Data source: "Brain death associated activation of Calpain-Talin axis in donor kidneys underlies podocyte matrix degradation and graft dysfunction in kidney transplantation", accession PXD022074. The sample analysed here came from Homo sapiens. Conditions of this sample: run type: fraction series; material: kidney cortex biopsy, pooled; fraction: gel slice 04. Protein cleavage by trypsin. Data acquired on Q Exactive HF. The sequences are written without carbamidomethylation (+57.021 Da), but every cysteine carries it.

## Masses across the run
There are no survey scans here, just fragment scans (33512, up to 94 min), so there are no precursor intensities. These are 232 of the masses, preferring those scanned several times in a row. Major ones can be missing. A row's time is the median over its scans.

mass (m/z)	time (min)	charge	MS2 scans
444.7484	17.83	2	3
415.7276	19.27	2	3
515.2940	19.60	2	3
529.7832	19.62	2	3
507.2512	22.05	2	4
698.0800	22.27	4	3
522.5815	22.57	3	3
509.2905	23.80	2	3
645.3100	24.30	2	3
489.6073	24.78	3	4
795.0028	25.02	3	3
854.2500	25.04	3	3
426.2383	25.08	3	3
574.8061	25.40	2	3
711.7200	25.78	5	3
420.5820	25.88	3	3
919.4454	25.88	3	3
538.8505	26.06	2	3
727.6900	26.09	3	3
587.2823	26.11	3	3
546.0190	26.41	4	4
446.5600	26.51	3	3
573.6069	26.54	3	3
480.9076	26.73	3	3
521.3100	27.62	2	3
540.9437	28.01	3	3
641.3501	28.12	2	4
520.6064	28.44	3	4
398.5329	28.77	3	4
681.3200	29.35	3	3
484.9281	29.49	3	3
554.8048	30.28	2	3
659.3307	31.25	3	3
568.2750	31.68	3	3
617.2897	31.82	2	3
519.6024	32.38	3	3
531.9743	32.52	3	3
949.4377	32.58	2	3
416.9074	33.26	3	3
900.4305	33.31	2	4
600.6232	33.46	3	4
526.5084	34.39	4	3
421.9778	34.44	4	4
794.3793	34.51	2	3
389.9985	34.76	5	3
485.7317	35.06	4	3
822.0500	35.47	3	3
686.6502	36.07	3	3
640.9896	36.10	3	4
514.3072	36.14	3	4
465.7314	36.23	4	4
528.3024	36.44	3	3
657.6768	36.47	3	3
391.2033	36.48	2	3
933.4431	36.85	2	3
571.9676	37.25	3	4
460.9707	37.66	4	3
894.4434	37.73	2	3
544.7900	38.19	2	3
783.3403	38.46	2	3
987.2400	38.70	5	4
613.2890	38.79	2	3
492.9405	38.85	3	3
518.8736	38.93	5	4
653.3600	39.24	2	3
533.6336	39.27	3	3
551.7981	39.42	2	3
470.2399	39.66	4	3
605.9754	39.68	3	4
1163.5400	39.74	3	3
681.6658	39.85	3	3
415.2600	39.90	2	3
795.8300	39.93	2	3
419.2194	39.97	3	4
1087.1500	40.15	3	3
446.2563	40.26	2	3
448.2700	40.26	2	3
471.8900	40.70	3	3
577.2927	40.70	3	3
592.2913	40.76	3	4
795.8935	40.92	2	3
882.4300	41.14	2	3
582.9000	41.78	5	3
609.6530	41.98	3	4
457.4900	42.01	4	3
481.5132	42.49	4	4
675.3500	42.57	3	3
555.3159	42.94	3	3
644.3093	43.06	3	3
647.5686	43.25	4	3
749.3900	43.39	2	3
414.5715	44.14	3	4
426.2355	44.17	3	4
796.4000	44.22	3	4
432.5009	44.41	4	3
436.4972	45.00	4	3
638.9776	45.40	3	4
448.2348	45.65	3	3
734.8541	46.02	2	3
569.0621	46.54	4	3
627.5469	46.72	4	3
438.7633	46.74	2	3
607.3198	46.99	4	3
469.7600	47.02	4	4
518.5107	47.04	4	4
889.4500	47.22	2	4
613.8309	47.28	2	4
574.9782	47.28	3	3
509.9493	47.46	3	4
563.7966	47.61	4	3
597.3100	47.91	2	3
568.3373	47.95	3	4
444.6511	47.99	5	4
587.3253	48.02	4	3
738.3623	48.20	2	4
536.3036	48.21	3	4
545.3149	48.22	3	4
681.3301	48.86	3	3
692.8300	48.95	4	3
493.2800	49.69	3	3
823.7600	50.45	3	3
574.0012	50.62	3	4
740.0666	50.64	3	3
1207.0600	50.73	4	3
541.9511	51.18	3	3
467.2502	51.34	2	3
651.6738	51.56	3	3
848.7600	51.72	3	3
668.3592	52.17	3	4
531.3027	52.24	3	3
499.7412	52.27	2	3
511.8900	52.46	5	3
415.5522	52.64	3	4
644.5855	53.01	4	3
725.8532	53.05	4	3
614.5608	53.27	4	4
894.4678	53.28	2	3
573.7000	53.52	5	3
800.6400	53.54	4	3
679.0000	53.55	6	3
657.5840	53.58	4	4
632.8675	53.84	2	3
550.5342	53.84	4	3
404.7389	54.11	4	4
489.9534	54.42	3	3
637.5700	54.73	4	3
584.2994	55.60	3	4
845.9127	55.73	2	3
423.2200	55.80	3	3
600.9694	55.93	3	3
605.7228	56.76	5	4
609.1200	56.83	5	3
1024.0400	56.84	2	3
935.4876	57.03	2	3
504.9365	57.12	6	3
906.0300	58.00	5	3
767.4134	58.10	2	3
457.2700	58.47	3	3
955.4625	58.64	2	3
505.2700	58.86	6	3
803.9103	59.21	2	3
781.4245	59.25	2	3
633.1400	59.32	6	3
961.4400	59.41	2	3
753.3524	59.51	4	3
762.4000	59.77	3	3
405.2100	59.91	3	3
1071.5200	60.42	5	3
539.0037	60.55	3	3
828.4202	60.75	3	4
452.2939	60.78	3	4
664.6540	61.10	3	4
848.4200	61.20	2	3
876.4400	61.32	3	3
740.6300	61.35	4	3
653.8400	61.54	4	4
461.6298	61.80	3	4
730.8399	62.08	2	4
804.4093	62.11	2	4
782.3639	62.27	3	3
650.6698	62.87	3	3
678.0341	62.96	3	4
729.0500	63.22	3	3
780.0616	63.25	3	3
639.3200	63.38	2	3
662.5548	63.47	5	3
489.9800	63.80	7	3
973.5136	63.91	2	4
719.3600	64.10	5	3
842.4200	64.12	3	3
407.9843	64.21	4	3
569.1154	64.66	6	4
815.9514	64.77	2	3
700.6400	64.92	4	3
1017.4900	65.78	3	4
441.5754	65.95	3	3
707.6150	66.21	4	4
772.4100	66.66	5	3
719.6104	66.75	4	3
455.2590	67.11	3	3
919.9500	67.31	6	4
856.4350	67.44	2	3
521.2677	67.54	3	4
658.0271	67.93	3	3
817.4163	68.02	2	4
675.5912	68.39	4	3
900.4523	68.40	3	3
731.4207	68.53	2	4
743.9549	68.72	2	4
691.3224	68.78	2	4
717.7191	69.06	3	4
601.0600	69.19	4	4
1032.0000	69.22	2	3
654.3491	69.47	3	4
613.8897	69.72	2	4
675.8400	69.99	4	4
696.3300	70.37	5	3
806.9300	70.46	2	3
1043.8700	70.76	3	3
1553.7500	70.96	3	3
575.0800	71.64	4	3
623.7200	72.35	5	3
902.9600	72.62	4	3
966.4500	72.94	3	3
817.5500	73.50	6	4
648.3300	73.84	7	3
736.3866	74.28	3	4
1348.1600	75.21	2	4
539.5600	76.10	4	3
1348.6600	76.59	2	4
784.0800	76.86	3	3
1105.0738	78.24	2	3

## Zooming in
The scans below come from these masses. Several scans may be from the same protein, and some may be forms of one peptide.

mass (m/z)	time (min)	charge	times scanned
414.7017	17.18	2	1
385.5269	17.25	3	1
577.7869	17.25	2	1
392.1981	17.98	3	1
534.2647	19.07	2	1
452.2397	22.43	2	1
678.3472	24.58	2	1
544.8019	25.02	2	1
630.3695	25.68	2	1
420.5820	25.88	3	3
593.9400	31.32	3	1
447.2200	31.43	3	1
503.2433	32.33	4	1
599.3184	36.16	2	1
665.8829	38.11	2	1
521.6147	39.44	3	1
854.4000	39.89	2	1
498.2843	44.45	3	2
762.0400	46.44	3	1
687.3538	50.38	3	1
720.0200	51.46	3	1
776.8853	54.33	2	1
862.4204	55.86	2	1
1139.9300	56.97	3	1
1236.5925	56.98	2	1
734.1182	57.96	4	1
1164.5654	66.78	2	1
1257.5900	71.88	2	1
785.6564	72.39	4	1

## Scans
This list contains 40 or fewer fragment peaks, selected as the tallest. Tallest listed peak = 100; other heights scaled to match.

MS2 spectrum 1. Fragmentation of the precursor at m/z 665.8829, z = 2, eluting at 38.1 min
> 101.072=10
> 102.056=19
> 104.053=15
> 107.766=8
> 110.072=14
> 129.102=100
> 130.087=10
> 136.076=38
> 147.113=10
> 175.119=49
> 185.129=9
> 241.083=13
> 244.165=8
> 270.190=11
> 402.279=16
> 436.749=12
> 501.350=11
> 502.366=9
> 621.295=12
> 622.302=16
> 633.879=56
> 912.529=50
Leading candidate: none found

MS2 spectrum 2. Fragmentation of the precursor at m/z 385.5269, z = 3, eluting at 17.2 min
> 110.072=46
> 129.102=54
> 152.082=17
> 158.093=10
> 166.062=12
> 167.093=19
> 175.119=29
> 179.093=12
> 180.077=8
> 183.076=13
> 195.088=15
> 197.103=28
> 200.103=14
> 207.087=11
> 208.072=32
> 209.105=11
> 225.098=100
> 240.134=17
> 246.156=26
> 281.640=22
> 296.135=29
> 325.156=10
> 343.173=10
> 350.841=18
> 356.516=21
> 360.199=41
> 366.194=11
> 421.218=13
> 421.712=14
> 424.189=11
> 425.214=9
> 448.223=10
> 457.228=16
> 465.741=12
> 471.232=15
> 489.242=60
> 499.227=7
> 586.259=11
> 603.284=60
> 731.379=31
Leading candidate: SHAQKNENAR, 99%
From: Myosin-9 (MYH9, P35579)
Annotated peaks:
* 110.072 = Imm-H
* 158.093 = y1-NH3
* 175.119 = y1
* 197.103 = a2
* 200.103 = int(AQ)
* 207.087 = b2-H2O
* 209.105 = int(HA)
* 225.098 = b2
* 246.156 = y2
* 296.135 = b3
* 325.156 = b6-NH3 2+
* 343.173 = y3-NH3
* 356.516 = y9 3+
* 360.199 = y3
* 366.194 = y6 2+
* 421.218 = y7-H2O 2+
* 421.712 = y7-NH3 2+
* 424.189 = b4
* 457.228 = y8-NH3 2+
* 465.741 = y8 2+
* 471.232 = y4-H2O
* 489.242 = y4
* 586.259 = y5-NH3
* 603.284 = y5
* 731.379 = y6

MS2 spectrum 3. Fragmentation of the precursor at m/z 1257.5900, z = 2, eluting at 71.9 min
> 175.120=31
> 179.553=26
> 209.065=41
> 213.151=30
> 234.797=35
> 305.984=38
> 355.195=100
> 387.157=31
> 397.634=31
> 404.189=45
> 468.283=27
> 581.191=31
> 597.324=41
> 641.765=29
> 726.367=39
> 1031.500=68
Leading candidate: (+42.01)-IAQLEEELEEEQGNTELINDR, 40%
From: Myosin-9 (MYH9, P35579), if the peptide is right
Annotated peaks:
* 175.120 = y1
* 355.195 = b3
* 387.157 = y3-NH3
* 404.189 = y3
* 468.283 = b4
* 597.324 = b5
* 726.367 = b6
* 1031.500 = y9

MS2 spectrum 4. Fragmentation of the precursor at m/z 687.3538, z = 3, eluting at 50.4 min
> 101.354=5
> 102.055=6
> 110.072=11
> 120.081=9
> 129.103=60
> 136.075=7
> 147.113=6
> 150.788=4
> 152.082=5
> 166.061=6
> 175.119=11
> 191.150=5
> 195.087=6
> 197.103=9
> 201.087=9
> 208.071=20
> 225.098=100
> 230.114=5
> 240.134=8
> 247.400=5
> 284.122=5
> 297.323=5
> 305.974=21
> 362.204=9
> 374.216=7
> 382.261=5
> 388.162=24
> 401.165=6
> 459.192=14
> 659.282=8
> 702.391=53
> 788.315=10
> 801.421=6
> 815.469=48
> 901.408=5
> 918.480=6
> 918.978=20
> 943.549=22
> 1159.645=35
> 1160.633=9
Leading candidate: SHYAAEEISEKLSQLQAR, 99%
From: Spectrin beta chain, non-erythrocytic 2 (SPTBN2, O15020)
Annotated peaks:
* 102.055 = Imm-E
* 110.072 = Imm-H
* 136.075 = Imm-Y
* 175.119 = y1
* 197.103 = a2
* 201.087 = int(AE)
* 225.098 = b2
* 374.216 = y3
* 388.162 = b3
* 401.165 = int(AAEE)
* 459.192 = b4
* 659.282 = b6
* 702.391 = y6
* 788.315 = b7
* 801.421 = y14 2+
* 815.469 = y7
* 901.408 = b8
* 918.480 = y16 2+
* 1159.645 = y10

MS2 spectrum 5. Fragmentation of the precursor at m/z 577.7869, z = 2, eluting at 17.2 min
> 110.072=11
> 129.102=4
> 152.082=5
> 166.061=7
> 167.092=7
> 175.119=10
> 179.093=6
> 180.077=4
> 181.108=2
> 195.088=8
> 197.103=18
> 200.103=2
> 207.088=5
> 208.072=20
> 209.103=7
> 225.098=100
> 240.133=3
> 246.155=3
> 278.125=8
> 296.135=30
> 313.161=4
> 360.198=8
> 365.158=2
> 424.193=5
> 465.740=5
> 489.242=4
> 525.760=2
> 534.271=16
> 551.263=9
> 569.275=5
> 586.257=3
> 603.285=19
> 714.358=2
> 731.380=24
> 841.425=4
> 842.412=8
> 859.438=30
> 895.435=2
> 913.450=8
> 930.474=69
The same neutral mass as scan 2, at another charge and at about the same time. Recurring here: scan 2's b4, y1, y2, y3, y4, y5, y6 and y8 2+.
Leading candidate: SHAQKNENAR, 99%
From: Myosin-9 (MYH9, P35579)
Annotated peaks:
* 110.072 = Imm-H
* 175.119 = y1
* 181.108 = int(HA-CO)
* 197.103 = a2
* 200.103 = int(AQ)
* 207.088 = b2-H2O
* 209.103 = int(HA)
* 225.098 = b2
* 246.155 = y2
* 278.125 = b3-H2O
* 296.135 = b3
* 360.198 = y3
* 424.193 = b4
* 465.740 = y8 2+
* 489.242 = y4
* 525.760 = y9-NH3 2+
* 534.271 = y9 2+
* 569.275 = precursor-NH3 2+
* 586.257 = y5-NH3
* 603.285 = y5
* 714.358 = y6-NH3
* 731.380 = y6
* 841.425 = y7-H2O
* 842.412 = y7-NH3
* 859.438 = y7
* 913.450 = y8-NH3
* 930.474 = y8

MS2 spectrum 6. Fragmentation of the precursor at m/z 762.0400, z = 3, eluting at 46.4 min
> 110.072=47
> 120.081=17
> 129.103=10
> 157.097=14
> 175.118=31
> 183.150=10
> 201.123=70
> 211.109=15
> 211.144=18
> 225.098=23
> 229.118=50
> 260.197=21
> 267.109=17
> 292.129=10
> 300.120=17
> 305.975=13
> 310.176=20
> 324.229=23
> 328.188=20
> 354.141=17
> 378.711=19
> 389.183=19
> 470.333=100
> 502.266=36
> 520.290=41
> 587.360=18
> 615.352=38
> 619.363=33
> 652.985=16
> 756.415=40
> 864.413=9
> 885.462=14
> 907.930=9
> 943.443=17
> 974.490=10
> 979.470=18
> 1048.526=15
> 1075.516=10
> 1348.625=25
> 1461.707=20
Leading candidate: EVVAASHELGQDYEHVTMLR, 99%
From: Spectrin beta chain, non-erythrocytic 2 (SPTBN2, O15020)
Annotated peaks:
* 110.072 = Imm-H
* 175.118 = y1
* 201.123 = a2
* 211.109 = b2-H2O
* 225.098 = int(SH)
* 229.118 = b2
* 267.109 = int(HE)
* 310.176 = b3-H2O
* 328.188 = b3
* 354.141 = int(SHE)
* 378.711 = y6 2+
* 520.290 = y4
* 619.363 = y5
* 756.415 = y6
* 864.413 = y14 2+
* 885.462 = y7
* 907.930 = y15 2+
* 943.443 = y16 2+
* 1048.526 = y8
* 1348.625 = y11
* 1461.707 = y12

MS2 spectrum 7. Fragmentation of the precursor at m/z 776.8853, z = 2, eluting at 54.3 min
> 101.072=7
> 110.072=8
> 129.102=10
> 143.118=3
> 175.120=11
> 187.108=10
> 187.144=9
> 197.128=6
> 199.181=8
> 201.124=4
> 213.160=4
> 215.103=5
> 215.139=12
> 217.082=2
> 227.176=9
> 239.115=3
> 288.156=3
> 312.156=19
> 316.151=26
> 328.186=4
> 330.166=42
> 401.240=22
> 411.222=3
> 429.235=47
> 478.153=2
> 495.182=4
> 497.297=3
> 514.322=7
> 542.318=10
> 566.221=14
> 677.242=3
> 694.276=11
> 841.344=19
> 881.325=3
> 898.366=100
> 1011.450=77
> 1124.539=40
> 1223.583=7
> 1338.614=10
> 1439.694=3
Leading candidate: ITDVIIGFQACCR, 99%
From: Myosin-9 (MYH9, P35579)
Annotated peaks:
* 101.072 = Imm-Q
* 175.120 = y1
* 187.108 = int(DV-CO)
* 187.144 = a2
* 197.128 = b2-H2O
* 199.181 = int(II-CO)
* 213.160 = int(VI)
* 215.103 = int(DV)
* 215.139 = b2
* 217.082 = int(TD)
* 227.176 = int(II)
* 312.156 = b3-H2O
* 316.151 = int(TDV)
* 328.186 = int(DVI)
* 330.166 = b3
* 401.240 = a4
* 411.222 = b4-H2O
* 429.235 = b4
* 478.153 = y3-NH3
* 495.182 = y3
* 514.322 = a5
* 542.318 = b5
* 566.221 = y4
* 677.242 = y5-NH3
* 694.276 = y5
* 841.344 = y6
* 898.366 = y7
* 1011.450 = y8
* 1124.539 = y9
* 1338.614 = y11
* 1439.694 = y12

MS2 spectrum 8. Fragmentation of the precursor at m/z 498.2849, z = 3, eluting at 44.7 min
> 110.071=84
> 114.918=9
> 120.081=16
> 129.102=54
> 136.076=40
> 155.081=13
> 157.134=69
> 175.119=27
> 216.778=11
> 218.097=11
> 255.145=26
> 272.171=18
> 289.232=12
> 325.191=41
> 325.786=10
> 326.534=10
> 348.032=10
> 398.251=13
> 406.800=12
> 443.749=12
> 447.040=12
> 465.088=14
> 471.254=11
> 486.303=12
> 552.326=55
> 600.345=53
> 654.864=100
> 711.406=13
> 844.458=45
Leading candidate: ALGRPGPPFNITPR, 99%
From: Dysferlin (DYSF, O75923)
Annotated peaks:
* 120.081 = Imm-F
* 155.081 = int(PG)
* 157.134 = a2
* 175.119 = y1
* 255.145 = y2-NH3
* 272.171 = y2
* 325.191 = b7 2+
* 398.251 = b4
* 486.303 = y4
* 552.326 = b6
* 600.345 = y5
* 654.864 = y12 2+
* 711.406 = y13 2+
* 844.458 = y7

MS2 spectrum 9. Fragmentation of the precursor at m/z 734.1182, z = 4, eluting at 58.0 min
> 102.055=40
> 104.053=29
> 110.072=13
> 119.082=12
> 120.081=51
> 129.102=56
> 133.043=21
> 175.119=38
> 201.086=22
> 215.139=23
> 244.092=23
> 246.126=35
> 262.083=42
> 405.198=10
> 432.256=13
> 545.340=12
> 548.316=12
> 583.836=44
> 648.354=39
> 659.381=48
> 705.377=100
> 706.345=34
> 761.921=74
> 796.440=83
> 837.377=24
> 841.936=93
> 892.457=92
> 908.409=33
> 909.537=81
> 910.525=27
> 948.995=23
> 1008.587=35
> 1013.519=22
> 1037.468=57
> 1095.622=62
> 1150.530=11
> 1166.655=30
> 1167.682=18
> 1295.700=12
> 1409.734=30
Leading candidate: FSKVEDMAELTCLNEASVLHNLKER, 99%
From: Myosin-9 (MYH9, P35579)
Annotated peaks:
* 102.055 = Imm-E
* 104.053 = Imm-M
* 110.072 = Imm-H
* 120.081 = Imm-F
* 133.043 = Imm-C(cam)
* 175.119 = y1
* 201.086 = int(AE)
* 215.139 = int(LT)
* 244.092 = int(NE)
* 262.083 = int(TC)
* 432.256 = y3
* 545.340 = y4
* 548.316 = y9 2+
* 583.836 = y10 2+
* 648.354 = y11 2+
* 659.381 = y5
* 705.377 = y12 2+
* 706.345 = b6
* 761.921 = y13 2+
* 796.440 = y6
* 837.377 = b7
* 841.936 = y14 2+
* 892.457 = y15 2+
* 908.409 = b8
* 909.537 = y7
* 948.995 = y16 2+
* 1008.587 = y8
* 1013.519 = y17 2+
* 1037.468 = b9
* 1095.622 = y9
* 1150.530 = b10
* 1166.655 = y10
* 1295.700 = y11
* 1409.734 = y12

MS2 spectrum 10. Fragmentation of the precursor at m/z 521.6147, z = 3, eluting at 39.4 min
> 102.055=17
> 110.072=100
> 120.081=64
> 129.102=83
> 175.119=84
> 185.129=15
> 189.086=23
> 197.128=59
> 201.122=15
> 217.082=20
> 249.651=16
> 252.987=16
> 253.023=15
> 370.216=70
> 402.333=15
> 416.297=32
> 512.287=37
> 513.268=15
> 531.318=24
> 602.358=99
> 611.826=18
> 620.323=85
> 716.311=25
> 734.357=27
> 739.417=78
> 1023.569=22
Leading candidate: (-17.03)-QLVSEGNIHADKIR, 99%
From: Spectrin beta chain, non-erythrocytic 2 (SPTBN2, O15020)
Annotated peaks:
* 102.055 = Imm-E
* 110.072 = Imm-H
* 175.119 = y1
* 189.086 = int(SE-CO)
* 197.128 = a2
* 217.082 = int(SE)
* 370.216 = y6 2+
* 416.297 = y3
* 512.287 = y9 2+
* 531.318 = y4
* 602.358 = y5
* 620.323 = y11 2+
* 739.417 = y6
* 1023.569 = y9

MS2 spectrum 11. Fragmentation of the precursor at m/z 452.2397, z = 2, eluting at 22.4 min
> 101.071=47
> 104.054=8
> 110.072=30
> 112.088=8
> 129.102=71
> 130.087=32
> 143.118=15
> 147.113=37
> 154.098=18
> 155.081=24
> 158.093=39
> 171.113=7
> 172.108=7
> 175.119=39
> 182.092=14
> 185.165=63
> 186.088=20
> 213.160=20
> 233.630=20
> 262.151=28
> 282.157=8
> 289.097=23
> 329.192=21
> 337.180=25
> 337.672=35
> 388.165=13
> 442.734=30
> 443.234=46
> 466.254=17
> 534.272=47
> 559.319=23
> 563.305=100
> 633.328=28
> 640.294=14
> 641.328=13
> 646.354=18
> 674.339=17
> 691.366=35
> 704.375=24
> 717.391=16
Leading candidate: QAAVCQVK, 99%
From: Cation-independent mannose-6-phosphate receptor (IGF2R, P11717)
Annotated peaks:
* 101.071 = a1
* 129.102 = y1-H2O
* 130.087 = y1-NH3
* 147.113 = y1
* 172.108 = a2
* 182.092 = b2-H2O
* 388.165 = int(VCQ)
* 443.234 = precursor-H2O 2+
* 534.272 = y4
* 633.328 = y5
* 640.294 = b6-H2O
* 704.375 = y6
Further peaks fit a co-eluting peptide: LVQPHGPR (2+, m/z 452.26): y1 175.119, b2 213.160, y3 329.192, y4 466.254, y5 563.305, y6 691.366

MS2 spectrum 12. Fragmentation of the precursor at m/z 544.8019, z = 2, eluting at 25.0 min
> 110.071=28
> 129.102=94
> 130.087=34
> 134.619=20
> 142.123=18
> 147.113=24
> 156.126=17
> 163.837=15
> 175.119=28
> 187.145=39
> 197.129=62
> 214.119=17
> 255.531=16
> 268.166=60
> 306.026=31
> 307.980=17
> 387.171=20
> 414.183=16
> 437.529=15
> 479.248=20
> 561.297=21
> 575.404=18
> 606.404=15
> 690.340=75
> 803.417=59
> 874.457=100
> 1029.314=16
Leading candidate: LTALEEREK, 99%
From: Spectrin beta chain, non-erythrocytic 2 (SPTBN2, O15020)
Annotated peaks:
* 129.102 = y1-H2O
* 130.087 = y1-NH3
* 147.113 = y1
* 187.145 = a2
* 197.129 = b2-H2O
* 268.166 = b3-H2O
* 479.248 = y8-H2O 2+
* 561.297 = y4
* 690.340 = y5
* 803.417 = y6
* 874.457 = y7

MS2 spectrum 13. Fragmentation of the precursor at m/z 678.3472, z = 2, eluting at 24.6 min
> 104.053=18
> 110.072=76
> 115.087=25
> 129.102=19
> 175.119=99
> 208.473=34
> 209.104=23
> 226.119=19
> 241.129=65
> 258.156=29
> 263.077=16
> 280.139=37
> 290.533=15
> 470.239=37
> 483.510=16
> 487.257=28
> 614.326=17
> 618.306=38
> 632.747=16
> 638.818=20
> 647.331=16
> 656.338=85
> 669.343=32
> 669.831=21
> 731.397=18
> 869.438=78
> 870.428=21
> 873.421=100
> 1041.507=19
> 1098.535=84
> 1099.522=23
Leading candidate: TRGPAPSAMPQSR, 99%
From: Spectrin beta chain, non-erythrocytic 2 (SPTBN2, O15020)
Annotated peaks:
* 104.053 = Imm-M
* 175.119 = y1
* 226.119 = int(PQ)
* 241.129 = b2-NH3
* 258.156 = b2
* 470.239 = y4-NH3
* 487.257 = y4
* 618.306 = y5
* 669.343 = precursor-H2O 2+
* 669.831 = precursor-NH3 2+
* 869.438 = b9
* 873.421 = y8
* 1041.507 = y10
* 1098.535 = y11

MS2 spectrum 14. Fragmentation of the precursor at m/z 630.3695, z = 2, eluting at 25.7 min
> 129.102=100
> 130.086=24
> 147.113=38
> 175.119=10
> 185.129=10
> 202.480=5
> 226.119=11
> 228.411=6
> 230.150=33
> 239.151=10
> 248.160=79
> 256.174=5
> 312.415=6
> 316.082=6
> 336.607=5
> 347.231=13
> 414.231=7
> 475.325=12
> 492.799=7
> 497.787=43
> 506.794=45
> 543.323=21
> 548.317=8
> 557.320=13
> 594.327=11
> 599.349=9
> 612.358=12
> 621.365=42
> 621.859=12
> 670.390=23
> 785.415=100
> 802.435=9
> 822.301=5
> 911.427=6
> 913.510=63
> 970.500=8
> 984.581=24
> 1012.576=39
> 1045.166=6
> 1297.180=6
Leading candidate: VRTELADKVTK, 99%
From: Myosin-9 (MYH9, P35579)
Annotated peaks:
* 129.102 = y1-H2O
* 130.086 = y1-NH3
* 147.113 = y1
* 185.129 = int(LA)
* 230.150 = y2-H2O
* 239.151 = b2-NH3
* 248.160 = y2
* 256.174 = b2
* 347.231 = y3
* 475.325 = y4
* 497.787 = b9-H2O 2+
* 506.794 = b9 2+
* 548.317 = b10-H2O 2+
* 557.320 = b10 2+
* 599.349 = b5
* 621.365 = precursor-H2O 2+
* 621.859 = precursor-NH3 2+
* 670.390 = b6
* 785.415 = b7
* 913.510 = b8
* 984.581 = a9
* 1012.576 = b9

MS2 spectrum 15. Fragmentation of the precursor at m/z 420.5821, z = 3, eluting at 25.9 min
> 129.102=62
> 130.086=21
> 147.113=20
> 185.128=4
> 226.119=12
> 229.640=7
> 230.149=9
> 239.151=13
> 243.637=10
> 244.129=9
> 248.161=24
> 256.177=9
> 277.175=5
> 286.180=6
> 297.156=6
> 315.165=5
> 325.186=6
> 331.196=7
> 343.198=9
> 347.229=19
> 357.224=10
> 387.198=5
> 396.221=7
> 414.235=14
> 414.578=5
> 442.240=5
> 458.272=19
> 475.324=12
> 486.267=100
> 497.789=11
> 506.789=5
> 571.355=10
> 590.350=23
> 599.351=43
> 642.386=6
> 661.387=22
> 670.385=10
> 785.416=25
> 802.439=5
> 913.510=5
The same neutral mass as scan 14, in a different charge state and at about the same time. The peaks in common include scan 14's b6, b7, b8, b9 2+, y1, y2, y3 and y4.
Leading candidate: VRTELADKVTK, 99%
From: Myosin-9 (MYH9, P35579)
Annotated peaks:
* 129.102 = y1-H2O
* 130.086 = y1-NH3
* 147.113 = y1
* 185.128 = int(LA)
* 230.149 = y2-H2O
* 239.151 = b2-NH3
* 243.637 = b4 2+
* 244.129 = int(DK)
* 248.161 = y2
* 256.177 = b2
* 315.165 = int(ADK)
* 331.196 = y6 2+
* 343.198 = int(DKV)
* 347.229 = y3
* 357.224 = b3
* 387.198 = int(RTE)
* 414.235 = int(ADKV)
* 414.578 = precursor-H2O 3+
* 458.272 = a4
* 475.324 = y4
* 486.267 = b4
* 497.789 = b9-H2O 2+
* 506.789 = b9 2+
* 571.355 = a5
* 590.350 = y5
* 599.351 = b5
* 661.387 = y6
* 670.385 = b6
* 785.416 = b7
* 913.510 = b8

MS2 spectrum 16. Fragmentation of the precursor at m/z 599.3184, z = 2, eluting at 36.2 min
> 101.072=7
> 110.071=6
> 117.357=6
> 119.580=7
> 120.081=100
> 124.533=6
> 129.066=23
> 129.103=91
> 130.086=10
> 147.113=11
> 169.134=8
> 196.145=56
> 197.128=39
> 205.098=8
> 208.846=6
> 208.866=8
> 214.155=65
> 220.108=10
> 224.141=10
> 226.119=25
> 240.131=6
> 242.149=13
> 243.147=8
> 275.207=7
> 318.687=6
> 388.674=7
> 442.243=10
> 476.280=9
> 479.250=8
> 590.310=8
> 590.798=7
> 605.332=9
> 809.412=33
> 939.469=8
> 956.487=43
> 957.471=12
Leading candidate: QIFGFESNKK, 99%
From: Dysferlin (DYSF, O75923)
Annotated peaks:
* 101.072 = a1
* 120.081 = Imm-F
* 129.103 = y1-H2O
* 130.086 = y1-NH3
* 147.113 = y1
* 205.098 = int(FG)
* 214.155 = a2
* 224.141 = b2-H2O
* 242.149 = b2
* 275.207 = y2
* 476.280 = y4
* 590.310 = precursor-H2O 2+
* 590.798 = precursor-NH3 2+
* 605.332 = y5
* 809.412 = y7
* 956.487 = y8

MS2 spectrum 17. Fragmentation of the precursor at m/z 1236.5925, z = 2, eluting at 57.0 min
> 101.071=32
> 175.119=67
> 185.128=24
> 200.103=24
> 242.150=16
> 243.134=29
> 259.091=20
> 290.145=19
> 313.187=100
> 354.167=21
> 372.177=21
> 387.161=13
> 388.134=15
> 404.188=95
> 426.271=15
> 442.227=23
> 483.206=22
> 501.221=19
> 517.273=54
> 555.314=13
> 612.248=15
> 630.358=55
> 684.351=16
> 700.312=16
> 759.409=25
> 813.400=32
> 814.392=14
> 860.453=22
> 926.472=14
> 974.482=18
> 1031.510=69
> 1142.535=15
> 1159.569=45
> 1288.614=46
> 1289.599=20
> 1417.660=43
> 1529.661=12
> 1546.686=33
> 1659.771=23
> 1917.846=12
Leading candidate: IAQLEEELEEEQGNTELINDR, 99%
From: Myosin-9 (MYH9, P35579)
Annotated peaks:
* 101.071 = Imm-Q
* 175.119 = y1
* 185.128 = b2
* 200.103 = int(AQ)
* 242.150 = int(QL)
* 243.134 = int(LE)
* 259.091 = int(EE)
* 290.145 = y2
* 313.187 = b3
* 354.167 = int(LEE-H2O)
* 372.177 = int(LEE)
* 387.161 = y3-NH3
* 388.134 = int(EEE)
* 404.188 = y3
* 426.271 = b4
* 442.227 = int(AQLE)
* 501.221 = int(LEEE)
* 517.273 = y4
* 555.314 = b5
* 630.358 = y5
* 684.351 = b6
* 759.409 = y6
* 813.400 = b7
* 860.453 = y7
* 926.472 = b8
* 974.482 = y8
* 1031.510 = y9
* 1142.535 = y10-NH3
* 1159.569 = y10
* 1288.614 = y11
* 1417.660 = y12
* 1529.661 = y13-NH3
* 1546.686 = y13
* 1659.771 = y14
* 1917.846 = y16

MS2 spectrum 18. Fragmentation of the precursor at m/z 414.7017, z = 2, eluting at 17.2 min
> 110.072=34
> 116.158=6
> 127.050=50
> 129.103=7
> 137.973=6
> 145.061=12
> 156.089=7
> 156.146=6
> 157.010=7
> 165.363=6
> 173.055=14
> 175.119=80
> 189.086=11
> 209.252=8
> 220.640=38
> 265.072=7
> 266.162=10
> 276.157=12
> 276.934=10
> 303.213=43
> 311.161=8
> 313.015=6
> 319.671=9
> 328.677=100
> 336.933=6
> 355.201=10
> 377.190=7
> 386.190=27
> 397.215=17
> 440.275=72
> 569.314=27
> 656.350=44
Leading candidate: GDSEHKR, 99%
From: Myosin-9 (MYH9, P35579)
Annotated peaks:
* 110.072 = Imm-H
* 145.061 = a2
* 173.055 = b2
* 175.119 = y1
* 266.162 = int(HK)
* 276.157 = y4-H2O 2+
* 303.213 = y2
* 319.671 = y5-H2O 2+
* 328.677 = y5 2+
* 377.190 = y6-H2O 2+
* 386.190 = y6 2+
* 440.275 = y3
* 569.314 = y4
* 656.350 = y5

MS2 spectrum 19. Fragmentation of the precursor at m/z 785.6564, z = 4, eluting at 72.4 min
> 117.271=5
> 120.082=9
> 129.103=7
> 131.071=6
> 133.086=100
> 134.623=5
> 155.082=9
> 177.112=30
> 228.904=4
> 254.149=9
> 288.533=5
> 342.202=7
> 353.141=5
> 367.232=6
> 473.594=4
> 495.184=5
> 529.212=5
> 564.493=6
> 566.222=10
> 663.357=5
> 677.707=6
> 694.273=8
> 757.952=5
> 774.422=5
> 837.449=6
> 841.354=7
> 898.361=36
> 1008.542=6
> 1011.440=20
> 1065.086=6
Leading candidate: (+26.02)-AGVLAHLEEERDLKITDVIIGFQACCR, 35%
From: Myosin-9 (MYH9, P35579), if the peptide is right
Annotated peaks:
* 120.082 = Imm-F
* 155.082 = b2
* 254.149 = b3
* 367.232 = b4
* 495.184 = y3
* 566.222 = y4
* 694.273 = y5
* 841.354 = y6
* 898.361 = y7
* 1008.542 = b18 2+
* 1011.440 = y8
* 1065.086 = b19 2+

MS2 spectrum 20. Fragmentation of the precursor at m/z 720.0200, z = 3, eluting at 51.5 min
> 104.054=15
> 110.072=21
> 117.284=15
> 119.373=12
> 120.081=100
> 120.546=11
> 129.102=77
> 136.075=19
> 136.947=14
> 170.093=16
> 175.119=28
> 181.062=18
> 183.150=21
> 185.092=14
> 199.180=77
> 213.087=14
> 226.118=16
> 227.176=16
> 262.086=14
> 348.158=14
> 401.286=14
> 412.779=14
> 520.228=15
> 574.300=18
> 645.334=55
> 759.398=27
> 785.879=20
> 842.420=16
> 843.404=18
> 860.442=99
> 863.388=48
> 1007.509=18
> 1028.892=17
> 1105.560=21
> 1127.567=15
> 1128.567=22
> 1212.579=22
Leading candidate: GTQDKTTMVTSFTNEDLLR at M+1, 90%
From: Chondroitin sulfate proteoglycan 4 (CSPG4, Q6UVK1)
Annotated peaks:
* 104.054 = Imm-M
* 120.081 = Imm-F
* 175.119 = y1
* 401.286 = y3
* 759.398 = y6
* 860.442 = y7
* 863.388 = b8
* 1007.509 = y8

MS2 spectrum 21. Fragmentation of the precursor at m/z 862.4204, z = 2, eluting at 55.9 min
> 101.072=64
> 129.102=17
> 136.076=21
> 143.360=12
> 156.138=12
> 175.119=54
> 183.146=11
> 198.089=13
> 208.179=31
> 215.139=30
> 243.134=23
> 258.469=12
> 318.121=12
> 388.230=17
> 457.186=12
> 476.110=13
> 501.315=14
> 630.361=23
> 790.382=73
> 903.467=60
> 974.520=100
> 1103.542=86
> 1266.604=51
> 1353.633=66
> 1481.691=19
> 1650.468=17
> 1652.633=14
Leading candidate: LEQSYEALCELAAAR, 99%
From: Spectrin beta chain, non-erythrocytic 2 (SPTBN2, O15020)
Annotated peaks:
* 101.072 = Imm-Q
* 136.076 = Imm-Y
* 175.119 = y1
* 215.139 = a2
* 243.134 = b2
* 388.230 = y4
* 501.315 = y5
* 630.361 = y6
* 790.382 = y7
* 903.467 = y8
* 974.520 = y9
* 1103.542 = y10
* 1266.604 = y11
* 1353.633 = y12
* 1481.691 = y13

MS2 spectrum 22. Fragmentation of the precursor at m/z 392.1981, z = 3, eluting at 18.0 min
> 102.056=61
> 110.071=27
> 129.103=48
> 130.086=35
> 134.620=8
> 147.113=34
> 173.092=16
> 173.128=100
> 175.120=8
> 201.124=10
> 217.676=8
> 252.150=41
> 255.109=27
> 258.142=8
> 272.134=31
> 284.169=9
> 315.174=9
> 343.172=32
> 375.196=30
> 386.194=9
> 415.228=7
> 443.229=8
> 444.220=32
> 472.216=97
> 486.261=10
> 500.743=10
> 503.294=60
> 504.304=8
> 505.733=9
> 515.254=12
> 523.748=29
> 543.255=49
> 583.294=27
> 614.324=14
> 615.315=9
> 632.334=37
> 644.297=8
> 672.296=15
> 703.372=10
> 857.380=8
Leading candidate: DRAEAEAREK, 99%
From: Myosin-9 (MYH9, P35579) (or a close relative)
Annotated peaks:
* 102.056 = Imm-E
* 129.103 = y1-H2O
* 130.086 = y1-NH3
* 147.113 = y1
* 252.150 = y4 2+
* 255.109 = b2-NH3
* 258.142 = y2-H2O
* 272.134 = b2
* 315.174 = a3
* 343.172 = b3
* 386.194 = precursor-H2O 3+
* 415.228 = y3-NH3
* 443.229 = y8-H2O 2+
* 444.220 = a4
* 472.216 = b4
* 503.294 = y4
* 505.733 = b9-H2O 2+
* 515.254 = a5
* 543.255 = b5
* 614.324 = y5-H2O
* 615.315 = y5-NH3
* 632.334 = y5
* 644.297 = a6
* 672.296 = b6
* 703.372 = y6

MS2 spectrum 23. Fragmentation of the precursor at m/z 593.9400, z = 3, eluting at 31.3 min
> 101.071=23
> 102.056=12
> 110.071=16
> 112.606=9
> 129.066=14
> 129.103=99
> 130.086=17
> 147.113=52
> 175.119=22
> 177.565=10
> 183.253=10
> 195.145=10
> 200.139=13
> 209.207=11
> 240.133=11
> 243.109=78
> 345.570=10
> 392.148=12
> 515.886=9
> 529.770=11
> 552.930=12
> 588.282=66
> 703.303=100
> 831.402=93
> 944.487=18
Leading candidate: unidentified

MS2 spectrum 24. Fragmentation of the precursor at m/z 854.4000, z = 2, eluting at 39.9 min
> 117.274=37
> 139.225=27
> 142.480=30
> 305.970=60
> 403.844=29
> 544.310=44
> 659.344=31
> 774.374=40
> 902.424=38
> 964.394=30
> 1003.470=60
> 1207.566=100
Leading candidate: LSDGQGFTQDDIQAGR, 90%
From: Chondroitin sulfate proteoglycan 4 (CSPG4, Q6UVK1)
Annotated peaks:
* 544.310 = y5
* 659.344 = y6
* 774.374 = y7
* 902.424 = y8
* 1003.470 = y9
* 1207.566 = y11

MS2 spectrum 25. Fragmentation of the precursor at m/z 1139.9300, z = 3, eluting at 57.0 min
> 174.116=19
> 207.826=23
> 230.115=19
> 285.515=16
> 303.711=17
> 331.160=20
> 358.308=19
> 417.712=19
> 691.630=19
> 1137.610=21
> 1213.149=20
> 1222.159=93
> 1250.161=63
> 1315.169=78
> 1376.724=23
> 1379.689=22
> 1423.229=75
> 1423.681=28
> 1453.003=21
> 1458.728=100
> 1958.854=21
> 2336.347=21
Leading candidate: TQTAVASEEGPATLPEAEALLAQ(+0.98)HAALRGEVER at M+1, 80% or TQTAVASEEGPATLPEAEALLAQHAALRGEVER at M+2, 10%
From: Spectrin beta chain, non-erythrocytic 2 (SPTBN2, O15020)
Annotated peaks (first sequence):
* 230.115 = b2
* 331.160 = b3
* 1137.610 = y10
* 1213.149 = y23-H2O 2+
* 1222.159 = y23 2+
* 1315.169 = y25 2+
* 1379.689 = y26 2+
* 1423.229 = y27 2+
* 1458.728 = y28 2+

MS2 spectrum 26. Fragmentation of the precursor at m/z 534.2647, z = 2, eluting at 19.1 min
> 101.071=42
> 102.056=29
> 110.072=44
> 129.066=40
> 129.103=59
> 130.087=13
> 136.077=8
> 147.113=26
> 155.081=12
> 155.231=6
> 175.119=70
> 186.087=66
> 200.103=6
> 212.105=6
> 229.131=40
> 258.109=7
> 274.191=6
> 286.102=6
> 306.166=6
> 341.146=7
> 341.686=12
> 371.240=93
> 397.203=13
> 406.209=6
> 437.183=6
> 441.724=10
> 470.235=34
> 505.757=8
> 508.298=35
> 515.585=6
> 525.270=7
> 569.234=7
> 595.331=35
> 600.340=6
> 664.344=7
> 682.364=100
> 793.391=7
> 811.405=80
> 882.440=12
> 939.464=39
Leading candidate: GAGAESSHPVR, 99%
From: Cation-independent mannose-6-phosphate receptor (IGF2R, P11717)
Annotated peaks:
* 101.071 = a2
* 102.056 = Imm-E
* 110.072 = Imm-H
* 129.066 = b2
* 175.119 = y1
* 186.087 = b3
* 200.103 = int(AGA)
* 258.109 = int(GAE)
* 341.686 = y6 2+
* 371.240 = y3
* 397.203 = y7-H2O 2+
* 406.209 = y7 2+
* 441.724 = y8 2+
* 470.235 = y9 2+
* 505.757 = y10 2+
* 508.298 = y4
* 595.331 = y5
* 682.364 = y6
* 793.391 = y7-H2O
* 811.405 = y7
* 882.440 = y8
* 939.464 = y9

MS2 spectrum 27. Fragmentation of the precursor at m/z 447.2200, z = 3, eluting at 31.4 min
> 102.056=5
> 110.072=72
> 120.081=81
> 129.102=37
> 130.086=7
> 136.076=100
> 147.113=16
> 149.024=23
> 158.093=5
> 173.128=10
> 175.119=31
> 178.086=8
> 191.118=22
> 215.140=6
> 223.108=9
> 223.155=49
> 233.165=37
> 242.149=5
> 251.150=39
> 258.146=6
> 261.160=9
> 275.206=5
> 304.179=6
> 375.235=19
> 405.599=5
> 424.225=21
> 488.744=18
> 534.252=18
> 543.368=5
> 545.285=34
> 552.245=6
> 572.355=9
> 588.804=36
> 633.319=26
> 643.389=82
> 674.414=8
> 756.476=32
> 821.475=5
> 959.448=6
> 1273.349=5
Leading candidate: YSLQNTEESLR, 99%
From: Centromere protein M (CENPM, Q9NSP4)
Annotated peaks:
* 102.056 = Imm-E
* 136.076 = Imm-Y
* 158.093 = y1-NH3
* 175.119 = y1
* 223.108 = a2
* 375.235 = y3
* 488.744 = y8 2+
* 545.285 = y9 2+
* 588.804 = y10 2+
* 633.319 = y5
* 959.448 = y8-NH3

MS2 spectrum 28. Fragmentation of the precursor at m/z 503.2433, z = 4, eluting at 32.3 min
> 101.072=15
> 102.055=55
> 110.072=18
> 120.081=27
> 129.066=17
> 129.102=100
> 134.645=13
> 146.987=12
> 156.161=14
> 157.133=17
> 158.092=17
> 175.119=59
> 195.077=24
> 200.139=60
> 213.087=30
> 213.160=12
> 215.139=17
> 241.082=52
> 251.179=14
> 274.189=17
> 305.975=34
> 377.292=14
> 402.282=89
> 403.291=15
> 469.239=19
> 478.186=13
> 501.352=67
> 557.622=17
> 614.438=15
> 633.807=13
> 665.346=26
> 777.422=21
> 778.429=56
Leading candidate: QEEEM(+15.99)M(+15.99)AKEEELVKVR, 90%
From: Myosin-9 (MYH9, P35579)
Annotated peaks:
* 101.072 = a1
* 102.055 = Imm-E
* 158.092 = y1-NH3
* 175.119 = y1
* 241.082 = b2-NH3
* 251.179 = y4 2+
* 274.189 = y2
* 402.282 = y3
* 501.352 = y4
* 614.438 = y5

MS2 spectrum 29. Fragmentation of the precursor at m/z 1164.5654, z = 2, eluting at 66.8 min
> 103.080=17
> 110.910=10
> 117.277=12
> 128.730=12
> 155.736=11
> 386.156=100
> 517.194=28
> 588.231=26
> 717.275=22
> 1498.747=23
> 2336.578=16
Leading candidate: (+42.01)-VEDMAELTCLNEASVLHNLK, 40%
From: Myosin-9 (MYH9, P35579) (or a close relative), if the peptide is right
Annotated peaks:
* 386.156 = b3
* 517.194 = b4
* 588.231 = b5
* 717.275 = b6
* 1498.747 = y13

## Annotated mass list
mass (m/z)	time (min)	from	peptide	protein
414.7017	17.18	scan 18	GDSEHKR	MYH9
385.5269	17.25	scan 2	SHAQKNENAR	MYH9
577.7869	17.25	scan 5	SHAQKNENAR	MYH9
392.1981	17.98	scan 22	DRAEAEAREK	MYH9 (or a close relative)
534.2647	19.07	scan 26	GAGAESSHPVR	IGF2R
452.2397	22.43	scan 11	QAAVCQVK	IGF2R
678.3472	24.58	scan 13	TRGPAPSAMPQSR	SPTBN2
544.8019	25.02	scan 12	LTALEEREK	SPTBN2
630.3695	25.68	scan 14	VRTELADKVTK	MYH9
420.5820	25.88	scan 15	VRTELADKVTK	MYH9
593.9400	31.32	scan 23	not assigned	-
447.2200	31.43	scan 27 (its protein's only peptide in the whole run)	YSLQNTEESLR	CENPM (rests on one peptide)
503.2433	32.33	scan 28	QEEEM(+15.99)M(+15.99)AKEEELVKVR	MYH9
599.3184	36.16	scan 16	QIFGFESNKK	DYSF
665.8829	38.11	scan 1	not assigned	-
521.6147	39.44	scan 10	(-17.03)-QLVSEGNIHADKIR	SPTBN2
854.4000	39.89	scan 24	LSDGQGFTQDDIQAGR	CSPG4
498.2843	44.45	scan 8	ALGRPGPPFNITPR	DYSF
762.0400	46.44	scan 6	EVVAASHELGQDYEHVTMLR	SPTBN2
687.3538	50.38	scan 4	SHYAAEEISEKLSQLQAR	SPTBN2
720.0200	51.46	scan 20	GTQDKTTMVTSFTNEDLLR at M+1	CSPG4
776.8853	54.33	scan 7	ITDVIIGFQACCR	MYH9
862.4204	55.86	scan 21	LEQSYEALCELAAAR	SPTBN2
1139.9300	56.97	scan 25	TQTAVASEEGPATLPEAEALLAQ(+0.98)HAALRGEVER at M+1 (uncertain)	SPTBN2
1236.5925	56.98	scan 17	IAQLEEELEEEQGNTELINDR	MYH9
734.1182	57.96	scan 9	FSKVEDMAELTCLNEASVLHNLKER	MYH9
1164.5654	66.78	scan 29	(+42.01)-VEDMAELTCLNEASVLHNLK (only a guess)	MYH9 (or a close relative), if the peptide is right
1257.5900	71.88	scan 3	(+42.01)-IAQLEEELEEEQGNTELINDR (only a guess)	MYH9, if the peptide is right
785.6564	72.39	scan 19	(+26.02)-AGVLAHLEEERDLKITDVIIGFQACCR (only a guess)	MYH9, if the peptide is right

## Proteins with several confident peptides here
- Scans 2, 5, 7, 9, 14, 15, 17, 18, 22 and 28: 8 peptides of Myosin-9 (MYH9, P35579). These scans cover residues 80-104, 779-791, 843-858, 1241-1247, 1267-1277, 1465-1474, 1731-1751 and 1771-1780 of its 1960 residues. 1 of the peptides could also come from a close relative. Scans 3, 19 and 29 may belong here too.
- Scans 4, 6, 10, 12, 13, 21 and 25: 7 peptides of Spectrin beta chain, non-erythrocytic 2 (SPTBN2, O15020). These scans cover residues 619-633, 1084-1116, 1237-1250, 1714-1733, 1977-1994, 2075-2083 and 2186-2198 of its 2390 residues.
- Scans 8 and 16: 2 peptides of Dysferlin (DYSF, O75923). These scans cover residues 404-413 and 1793-1806 of its 2080 residues.
- Scans 11 and 26: 2 peptides of Cation-independent mannose-6-phosphate receptor (IGF2R, P11717). These scans cover residues 378-385 and 2426-2436 of its 2491 residues.
- Scans 20 and 24: 2 peptides of Chondroitin sulfate proteoglycan 4 (CSPG4, Q6UVK1). These scans cover residues 841-856 and 949-967 of its 2322 residues.